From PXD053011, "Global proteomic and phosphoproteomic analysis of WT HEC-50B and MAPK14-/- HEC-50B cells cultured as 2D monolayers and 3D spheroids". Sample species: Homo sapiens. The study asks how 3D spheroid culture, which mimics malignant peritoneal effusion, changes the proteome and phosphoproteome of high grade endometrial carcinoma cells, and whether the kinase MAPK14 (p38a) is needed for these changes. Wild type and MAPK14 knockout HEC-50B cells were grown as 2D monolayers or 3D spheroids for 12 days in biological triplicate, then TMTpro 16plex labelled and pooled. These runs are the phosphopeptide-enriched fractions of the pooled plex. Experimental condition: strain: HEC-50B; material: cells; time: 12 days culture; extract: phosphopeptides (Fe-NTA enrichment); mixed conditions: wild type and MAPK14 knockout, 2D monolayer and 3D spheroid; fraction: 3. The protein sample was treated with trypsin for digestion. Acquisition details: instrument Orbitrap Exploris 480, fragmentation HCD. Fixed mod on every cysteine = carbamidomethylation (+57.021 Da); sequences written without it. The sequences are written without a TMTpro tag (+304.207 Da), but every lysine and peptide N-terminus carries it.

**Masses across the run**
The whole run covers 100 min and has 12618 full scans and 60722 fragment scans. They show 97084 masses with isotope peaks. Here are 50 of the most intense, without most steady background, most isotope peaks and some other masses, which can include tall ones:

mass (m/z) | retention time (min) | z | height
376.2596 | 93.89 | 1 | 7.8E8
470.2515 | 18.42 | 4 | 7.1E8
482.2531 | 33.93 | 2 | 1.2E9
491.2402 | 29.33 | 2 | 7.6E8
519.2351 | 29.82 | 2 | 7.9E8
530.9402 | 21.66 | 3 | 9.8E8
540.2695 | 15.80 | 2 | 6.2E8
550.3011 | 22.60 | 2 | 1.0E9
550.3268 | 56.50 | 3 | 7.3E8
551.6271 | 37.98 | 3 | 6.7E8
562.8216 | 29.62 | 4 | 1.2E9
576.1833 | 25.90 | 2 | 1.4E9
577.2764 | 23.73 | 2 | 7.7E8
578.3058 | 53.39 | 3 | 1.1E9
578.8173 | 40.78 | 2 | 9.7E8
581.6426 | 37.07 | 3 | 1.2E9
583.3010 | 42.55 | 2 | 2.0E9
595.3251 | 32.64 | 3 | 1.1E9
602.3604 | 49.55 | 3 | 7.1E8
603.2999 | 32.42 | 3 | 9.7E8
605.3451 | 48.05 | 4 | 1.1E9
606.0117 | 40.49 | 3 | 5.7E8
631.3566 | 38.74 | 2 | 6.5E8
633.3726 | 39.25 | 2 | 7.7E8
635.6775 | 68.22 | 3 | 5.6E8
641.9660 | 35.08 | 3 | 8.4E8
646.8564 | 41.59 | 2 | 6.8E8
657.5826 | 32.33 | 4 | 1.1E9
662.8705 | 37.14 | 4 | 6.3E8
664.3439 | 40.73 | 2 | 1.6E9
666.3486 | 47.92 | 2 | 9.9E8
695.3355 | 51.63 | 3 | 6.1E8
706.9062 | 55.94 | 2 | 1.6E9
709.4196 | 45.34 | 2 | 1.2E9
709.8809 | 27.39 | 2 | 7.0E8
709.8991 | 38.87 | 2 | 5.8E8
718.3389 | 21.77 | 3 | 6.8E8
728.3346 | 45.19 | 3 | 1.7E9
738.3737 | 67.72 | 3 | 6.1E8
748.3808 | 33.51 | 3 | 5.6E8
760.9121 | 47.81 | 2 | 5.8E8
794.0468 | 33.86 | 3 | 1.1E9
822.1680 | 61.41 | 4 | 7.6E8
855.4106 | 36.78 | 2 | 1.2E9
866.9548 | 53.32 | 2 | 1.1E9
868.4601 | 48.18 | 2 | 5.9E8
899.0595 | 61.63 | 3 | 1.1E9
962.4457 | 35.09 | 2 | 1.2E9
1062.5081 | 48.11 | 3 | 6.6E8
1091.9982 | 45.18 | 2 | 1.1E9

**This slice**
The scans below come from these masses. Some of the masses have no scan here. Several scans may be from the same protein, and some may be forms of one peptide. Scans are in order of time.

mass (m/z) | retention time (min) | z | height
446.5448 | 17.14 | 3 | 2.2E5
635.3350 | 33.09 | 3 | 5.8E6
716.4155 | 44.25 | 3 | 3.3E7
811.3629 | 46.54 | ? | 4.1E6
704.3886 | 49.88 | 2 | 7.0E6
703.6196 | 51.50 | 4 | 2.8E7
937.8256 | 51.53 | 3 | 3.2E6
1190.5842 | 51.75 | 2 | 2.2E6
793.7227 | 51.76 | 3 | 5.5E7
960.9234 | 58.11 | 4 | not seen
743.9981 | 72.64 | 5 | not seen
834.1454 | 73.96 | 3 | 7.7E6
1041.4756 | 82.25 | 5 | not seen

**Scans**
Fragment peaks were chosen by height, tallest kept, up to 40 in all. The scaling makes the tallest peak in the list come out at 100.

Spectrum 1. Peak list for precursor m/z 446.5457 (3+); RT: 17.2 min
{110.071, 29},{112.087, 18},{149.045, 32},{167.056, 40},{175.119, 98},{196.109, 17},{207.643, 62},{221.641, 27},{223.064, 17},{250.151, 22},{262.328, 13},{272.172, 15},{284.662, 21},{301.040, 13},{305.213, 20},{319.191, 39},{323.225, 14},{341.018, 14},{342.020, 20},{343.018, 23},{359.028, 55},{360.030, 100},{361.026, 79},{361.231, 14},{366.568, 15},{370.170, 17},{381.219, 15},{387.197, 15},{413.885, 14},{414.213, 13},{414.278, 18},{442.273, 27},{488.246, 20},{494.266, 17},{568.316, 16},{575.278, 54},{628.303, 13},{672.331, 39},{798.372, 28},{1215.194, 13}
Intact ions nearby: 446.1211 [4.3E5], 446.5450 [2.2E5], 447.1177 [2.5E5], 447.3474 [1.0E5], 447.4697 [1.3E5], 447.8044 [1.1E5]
Peptide candidates:
1. HGS(ph)PSTPDR (prob. 99%)
Protein: E3 ubiquitin-protein ligase MIB2 (MIB2, Q96AX9)
Peak labels: 175.119 y1; 387.197 y3; 488.246 y4; 575.278 y5; 672.331 y6; 442.273 b1; 221.641 b1^2+; 250.151 b2^2+; 370.170 y3-17; 798.372 y8-98; 568.316 b3-98; 284.662 b3-98^2+; 414.278 a1; 413.885 parent-98^3+; 110.071 immonium H; 112.087 immonium R-17; 305.213 cleaved tag

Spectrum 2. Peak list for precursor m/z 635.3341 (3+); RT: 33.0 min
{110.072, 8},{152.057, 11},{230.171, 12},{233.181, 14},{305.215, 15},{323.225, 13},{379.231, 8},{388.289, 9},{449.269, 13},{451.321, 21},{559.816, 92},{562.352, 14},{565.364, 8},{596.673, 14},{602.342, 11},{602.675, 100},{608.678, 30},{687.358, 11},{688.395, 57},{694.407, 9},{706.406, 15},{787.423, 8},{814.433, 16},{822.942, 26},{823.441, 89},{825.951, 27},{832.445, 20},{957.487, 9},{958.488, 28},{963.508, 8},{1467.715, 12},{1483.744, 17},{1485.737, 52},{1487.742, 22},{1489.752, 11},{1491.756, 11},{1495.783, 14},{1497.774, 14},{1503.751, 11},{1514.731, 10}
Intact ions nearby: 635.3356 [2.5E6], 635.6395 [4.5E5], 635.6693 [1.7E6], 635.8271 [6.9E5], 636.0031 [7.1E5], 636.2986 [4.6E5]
Peptide candidates:
1. GSLGS(ph)PGNRENK (prob. 99%)
Protein: Harmonin (USH1C, Q9Y6N9)
Peak labels: 451.321 y1; 565.364 y2; 694.407 y3; 559.816 y7^2+; 449.269 b2; 562.352 b3; 688.395 b5-98; 602.675 parent-98^3+; 305.215 cleaved tag

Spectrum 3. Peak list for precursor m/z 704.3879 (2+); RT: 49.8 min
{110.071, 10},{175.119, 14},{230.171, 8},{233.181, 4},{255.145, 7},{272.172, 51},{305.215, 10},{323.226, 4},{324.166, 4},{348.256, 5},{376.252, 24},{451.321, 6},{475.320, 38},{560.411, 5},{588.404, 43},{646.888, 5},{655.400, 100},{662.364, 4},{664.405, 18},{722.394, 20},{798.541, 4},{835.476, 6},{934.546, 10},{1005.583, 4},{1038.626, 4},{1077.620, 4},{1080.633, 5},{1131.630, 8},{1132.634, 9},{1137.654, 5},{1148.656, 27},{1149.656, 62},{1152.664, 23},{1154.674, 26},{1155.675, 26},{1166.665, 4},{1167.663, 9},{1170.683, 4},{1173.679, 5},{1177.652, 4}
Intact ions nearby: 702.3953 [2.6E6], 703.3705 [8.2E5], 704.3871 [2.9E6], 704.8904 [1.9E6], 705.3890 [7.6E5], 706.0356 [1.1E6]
Peptide candidates:
1. AVIPINGS(ph)PR (prob. 99%)
Protein: Retinoblastoma-associated protein (RB1, P06400)
Peak labels: 175.119 y1; 272.172 y2; 376.252 b1; 475.320 b2; 588.404 b3; 798.541 b5; 255.145 y2-17; 722.394 y7-98; 835.476 y8-98; 934.546 y9-98; 1038.626 b8-98; 348.256 a1; 560.411 a3; 655.400 parent-98^2+; 305.215 cleaved tag

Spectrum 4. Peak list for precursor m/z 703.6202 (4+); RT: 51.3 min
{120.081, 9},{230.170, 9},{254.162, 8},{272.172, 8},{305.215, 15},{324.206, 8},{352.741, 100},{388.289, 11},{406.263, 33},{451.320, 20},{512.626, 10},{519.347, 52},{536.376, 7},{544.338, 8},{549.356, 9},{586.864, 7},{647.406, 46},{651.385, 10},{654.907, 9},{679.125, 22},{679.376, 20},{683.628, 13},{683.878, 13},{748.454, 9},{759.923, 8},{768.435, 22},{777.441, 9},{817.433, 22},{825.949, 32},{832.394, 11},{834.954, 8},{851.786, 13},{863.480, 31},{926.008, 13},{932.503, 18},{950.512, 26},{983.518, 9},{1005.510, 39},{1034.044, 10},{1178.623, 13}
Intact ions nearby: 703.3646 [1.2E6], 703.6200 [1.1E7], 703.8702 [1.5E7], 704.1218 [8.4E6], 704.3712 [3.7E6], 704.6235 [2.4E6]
Peptide candidates:
1. TLQTDSIDSFETQRT(ph)PRK (prob. 90%)
2. TLQTDSIDSFET(ph)QRTPRK (prob. 10%)
The fragments leave the site open.
Protein: Retinoblastoma-associated protein (RB1, P06400)
Peak labels for the leading candidate: 451.320 y1; 352.741 y3^2+; 406.263 b1; 519.347 b2; 647.406 b3; 748.454 b4; 863.480 b5; 950.512 b6; 1178.623 b8; 586.864 y7-98^2+; 651.385 y8-98^2+; 768.435 y10-98^2+; 825.949 y11-98^2+; 926.008 y13-98^2+; 983.518 y14-98^2+; 1034.044 y15-98^2+; 932.503 b6-18; 1005.510 b15-98^2+; 679.125 parent-98^4+; 254.162 PR internal; 120.081 immonium F; 305.215 cleaved tag; 679.376 parent-98^4+ iso1

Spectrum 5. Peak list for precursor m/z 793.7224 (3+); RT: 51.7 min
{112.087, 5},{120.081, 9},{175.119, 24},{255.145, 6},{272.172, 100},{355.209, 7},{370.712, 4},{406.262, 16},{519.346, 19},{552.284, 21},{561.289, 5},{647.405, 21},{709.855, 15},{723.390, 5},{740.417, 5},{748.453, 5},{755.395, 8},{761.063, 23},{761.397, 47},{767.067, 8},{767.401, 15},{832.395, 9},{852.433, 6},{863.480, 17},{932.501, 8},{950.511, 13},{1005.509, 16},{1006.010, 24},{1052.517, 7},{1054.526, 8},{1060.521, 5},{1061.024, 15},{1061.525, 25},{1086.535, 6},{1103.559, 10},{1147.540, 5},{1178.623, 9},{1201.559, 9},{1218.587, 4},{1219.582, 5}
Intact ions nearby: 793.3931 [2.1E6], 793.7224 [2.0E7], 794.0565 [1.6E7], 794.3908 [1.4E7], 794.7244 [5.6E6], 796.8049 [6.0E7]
Compared with scan 4, the neutral mass is about 432.31 Da lighter. The peaks in common include that scan's b1, b2, b3, b4, b5, b6 and b8.
Peptide candidates:
1. TLQTDSIDSFETQRT(ph)PR (prob. 98%)
Protein: Retinoblastoma-associated protein (RB1, P06400)
Peak labels: 175.119 y1; 272.172 y2; 406.262 b1; 519.346 b2; 647.405 b3; 748.453 b4; 863.480 b5; 950.511 b6; 1178.623 b8; 255.145 y2-17; 355.209 y3-98; 740.417 y6-98; 370.712 y6-98^2+; 1103.559 y9-98; 552.284 y9-98^2+; 1218.587 y10-98; 709.855 y12-98^2+; 932.501 b6-18; 1005.509 b15-98^2+; 761.063 parent-98^3+; 112.087 immonium R-17; 120.081 immonium F; 761.397 parent-98^3+ iso1; 1006.010 b15-98^2+ iso1; 1219.582 y10-98 iso1

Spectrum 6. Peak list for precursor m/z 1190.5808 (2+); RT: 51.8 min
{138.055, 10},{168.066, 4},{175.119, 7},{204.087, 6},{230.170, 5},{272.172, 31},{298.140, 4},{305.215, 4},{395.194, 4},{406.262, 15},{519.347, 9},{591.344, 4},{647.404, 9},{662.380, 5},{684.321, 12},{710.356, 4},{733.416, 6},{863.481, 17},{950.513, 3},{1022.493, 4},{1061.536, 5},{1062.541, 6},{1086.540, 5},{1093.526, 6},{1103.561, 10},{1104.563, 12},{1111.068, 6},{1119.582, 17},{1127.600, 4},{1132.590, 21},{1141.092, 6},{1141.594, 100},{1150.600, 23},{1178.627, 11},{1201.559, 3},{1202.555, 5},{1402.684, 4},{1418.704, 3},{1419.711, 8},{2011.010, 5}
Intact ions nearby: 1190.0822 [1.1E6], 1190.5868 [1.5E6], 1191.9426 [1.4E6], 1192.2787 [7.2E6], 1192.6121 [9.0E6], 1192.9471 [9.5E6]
Peptide candidates:
1. TLQTDSIDSFETQRT(ph)PR selected as M+1 (prob. 75%)
2. TLQTDSIDS(ph)FETQRTPR selected as M+1 (prob. 10%)
3. TLQTDSIDSFET(ph)QRTPR selected as M+1 (prob. 10%)
The fragments leave the site open.
Protein: Retinoblastoma-associated protein (RB1, P06400)
Peak labels for the leading candidate: 175.119 y1; 272.172 y2; 406.262 b1; 519.347 b2; 647.404 b3; 863.481 b5; 950.513 b6; 1178.627 b8; 1103.561 y9-98; 1418.704 y12-98; 1141.092 parent-98^2+; 305.215 cleaved tag; 1104.563 y9-98 iso1; 1141.594 parent-98^2+ iso1; 1419.711 y12-98 iso1

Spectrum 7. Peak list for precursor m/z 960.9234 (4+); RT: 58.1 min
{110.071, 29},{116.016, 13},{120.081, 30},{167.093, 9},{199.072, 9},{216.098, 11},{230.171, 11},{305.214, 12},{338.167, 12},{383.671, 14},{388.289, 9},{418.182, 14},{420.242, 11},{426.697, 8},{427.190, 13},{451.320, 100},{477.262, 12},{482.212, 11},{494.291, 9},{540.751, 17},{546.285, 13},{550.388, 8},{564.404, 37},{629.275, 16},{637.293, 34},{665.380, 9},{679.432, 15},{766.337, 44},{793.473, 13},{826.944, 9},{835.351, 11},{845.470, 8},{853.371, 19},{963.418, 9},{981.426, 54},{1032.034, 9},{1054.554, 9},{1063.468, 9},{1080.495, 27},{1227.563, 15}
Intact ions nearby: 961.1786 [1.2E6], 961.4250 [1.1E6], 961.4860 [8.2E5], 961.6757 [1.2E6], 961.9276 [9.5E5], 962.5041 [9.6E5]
Peptide candidates:
1. DGCESQVFCSCSYDATTHFETTCNDIK (prob. 99%)
Protein: Rab GDP dissociation inhibitor alpha (GDI1, P31150)
Peak labels: 451.320 y1; 564.404 y2; 679.432 y3; 793.473 y4; 1054.554 y6; 420.242 b1; 477.262 b2; 637.293 b3; 766.337 b4; 853.371 b5; 981.426 b6; 1080.495 b7; 1227.563 b8; 835.351 b5-18; 963.418 b6-18; 1063.468 b7-17; 216.098 SQ internal; 110.071 immonium H; 120.081 immonium F; 305.214 cleaved tag

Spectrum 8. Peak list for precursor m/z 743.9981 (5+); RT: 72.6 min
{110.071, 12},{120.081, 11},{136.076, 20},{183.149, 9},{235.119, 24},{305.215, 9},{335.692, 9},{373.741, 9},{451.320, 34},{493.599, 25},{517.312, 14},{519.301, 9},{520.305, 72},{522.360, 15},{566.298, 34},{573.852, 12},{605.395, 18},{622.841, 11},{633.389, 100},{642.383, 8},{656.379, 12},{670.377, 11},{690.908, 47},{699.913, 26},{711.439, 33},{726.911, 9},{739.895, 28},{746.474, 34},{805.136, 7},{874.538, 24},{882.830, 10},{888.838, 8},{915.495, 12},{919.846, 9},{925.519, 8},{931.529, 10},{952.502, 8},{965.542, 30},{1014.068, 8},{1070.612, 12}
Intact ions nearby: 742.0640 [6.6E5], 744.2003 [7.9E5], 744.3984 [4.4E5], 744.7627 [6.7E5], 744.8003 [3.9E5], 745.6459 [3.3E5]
Peptide candidates:
1. TNILQYASTRPPTLS(ph)PIPHIPRS(ph)PYK (prob. 85%)
2. TNILQYASTRPPT(ph)LSPIPHIPRS(ph)PYK (prob. 10%)
The fragments leave the site open.
Protein: Retinoblastoma-associated protein (RB1, P06400)
Peak labels for the leading candidate: 451.320 y1; 711.439 y3; 566.298 y6^2+; 622.841 y7^2+; 739.895 y9^2+; 493.599 y9^3+; 520.305 b2; 633.389 b3; 746.474 b4; 874.538 b5; 726.911 b10^2+; 517.312 y6-98^2+; 573.852 y7-98^2+; 642.383 y8-98^2+; 690.908 y9-98^2+; 965.542 b15-98^2+; 1014.068 b16-98^2+; 1070.612 b17-98^2+; 605.395 a3; 235.119 PH internal; 110.071 immonium H; 136.076 immonium Y; 305.215 cleaved tag

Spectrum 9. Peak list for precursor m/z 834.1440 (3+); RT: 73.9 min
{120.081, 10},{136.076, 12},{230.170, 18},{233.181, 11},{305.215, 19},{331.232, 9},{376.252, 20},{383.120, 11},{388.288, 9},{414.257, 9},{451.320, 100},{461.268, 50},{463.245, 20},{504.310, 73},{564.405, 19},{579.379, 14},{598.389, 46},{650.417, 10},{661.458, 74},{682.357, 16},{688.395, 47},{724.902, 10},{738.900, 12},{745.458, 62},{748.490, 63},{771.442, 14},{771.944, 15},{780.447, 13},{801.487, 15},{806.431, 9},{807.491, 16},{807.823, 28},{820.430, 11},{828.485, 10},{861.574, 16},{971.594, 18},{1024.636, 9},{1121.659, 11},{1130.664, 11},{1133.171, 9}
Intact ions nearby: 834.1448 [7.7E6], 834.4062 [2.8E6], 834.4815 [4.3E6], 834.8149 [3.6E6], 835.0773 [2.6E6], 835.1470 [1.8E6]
Peptide candidates:
1. SS(ph)PLRIPGGNIYISPLK (prob. 90%)
2. S(ph)SPLRIPGGNIYISPLK (prob. 5%)
The fragments leave the site open.
Protein: Retinoblastoma-associated protein (RB1, P06400)
Peak labels for the leading candidate: 451.320 y1; 564.405 y2; 661.458 y3; 331.232 y3^2+; 748.490 y4; 861.574 y5; 1024.636 y6; 971.594 y15^2+; 463.245 b5^2+; 682.357 b10^2+; 738.900 b11^2+; 820.430 b12^2+; 504.310 y6-17^2+; 461.268 b2-98; 414.257 b5-98^2+; 771.442 b12-98^2+; 801.487 parent-98^3+; 136.076 immonium Y; 305.215 cleaved tag; 771.944 b12-98^2+ iso1

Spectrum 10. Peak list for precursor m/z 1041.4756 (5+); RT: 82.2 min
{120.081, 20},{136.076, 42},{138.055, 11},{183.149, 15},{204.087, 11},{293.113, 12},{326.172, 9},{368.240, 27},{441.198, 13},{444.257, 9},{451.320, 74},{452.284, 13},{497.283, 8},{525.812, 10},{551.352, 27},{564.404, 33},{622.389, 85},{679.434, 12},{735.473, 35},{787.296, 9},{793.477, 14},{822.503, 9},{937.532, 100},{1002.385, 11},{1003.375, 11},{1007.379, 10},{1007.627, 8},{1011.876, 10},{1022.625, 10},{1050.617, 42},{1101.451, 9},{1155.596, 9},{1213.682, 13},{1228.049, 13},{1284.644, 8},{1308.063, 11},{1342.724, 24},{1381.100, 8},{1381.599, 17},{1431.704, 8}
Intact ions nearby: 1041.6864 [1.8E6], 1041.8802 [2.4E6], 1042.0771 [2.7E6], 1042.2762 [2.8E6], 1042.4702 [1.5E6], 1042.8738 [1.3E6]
Against scan 7, this peptide measures about 1362.68 Da heavier. Shared peaks include that scan's y1, y2, y3 and y4.
Peptide candidates:
1. FVAISDLYEPIDDGCESQVFCSCSYDATTHFETTCNDIK (prob. 90%)
Protein: Rab GDP dissociation inhibitor alpha (GDI1, P31150)
Peak labels: 451.320 y1; 564.404 y2; 679.434 y3; 793.477 y4; 1155.596 y7; 1284.644 y8; 1431.704 y9; 1381.100 y20^2+; 452.284 b1; 551.352 b2; 622.389 b3; 735.473 b4; 822.503 b5; 937.532 b6; 1050.617 b7; 1213.682 b8; 1342.724 b9; 1022.625 a7; 293.113 YE internal; 326.172 PID internal; 441.198 PIDD internal; 120.081 immonium F; 136.076 immonium Y; 1381.599 y20^2+ iso1

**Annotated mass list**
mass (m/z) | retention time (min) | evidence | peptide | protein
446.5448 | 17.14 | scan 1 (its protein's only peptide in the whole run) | HGS(ph)PSTPDR | MIB2 (rests on one peptide)
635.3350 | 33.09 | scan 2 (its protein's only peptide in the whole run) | GSLGS(ph)PGNRENK | USH1C (rests on one peptide)
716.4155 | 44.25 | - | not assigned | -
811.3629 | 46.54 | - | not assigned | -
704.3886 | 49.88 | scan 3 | AVIPINGS(ph)PR | RB1
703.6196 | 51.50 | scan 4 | TLQTDSIDSFETQRT(ph)PRK (site uncertain) | RB1
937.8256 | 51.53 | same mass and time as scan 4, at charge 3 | TLQTDSIDSFETQRT(ph)PRK (site uncertain) | RB1
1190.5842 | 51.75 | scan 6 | TLQTDSIDSFETQRT(ph)PR selected as M+1 (site uncertain) | RB1
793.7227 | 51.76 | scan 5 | TLQTDSIDSFETQRT(ph)PR | RB1
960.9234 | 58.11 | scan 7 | DGCESQVFCSCSYDATTHFETTCNDIK | GDI1
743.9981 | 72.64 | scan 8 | TNILQYASTRPPTLS(ph)PIPHIPRS(ph)PYK (site uncertain) | RB1
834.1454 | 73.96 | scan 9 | SS(ph)PLRIPGGNIYISPLK (site uncertain) | RB1
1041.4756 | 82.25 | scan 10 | FVAISDLYEPIDDGCESQVFCSCSYDATTHFETTCNDIK | GDI1

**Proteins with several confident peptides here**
- Scans 3, 4, 5, 6, 8 and 9: 5 peptides of Retinoblastoma-associated protein (RB1, P06400). These scans cover residues 242-251, 342-359, 766-791 and 794-810 of its 928 residues.
- Scans 7 and 10: 2 peptides of Rab GDP dissociation inhibitor alpha (GDI1, P31150). These scans cover residues 380-418 of its 447 residues.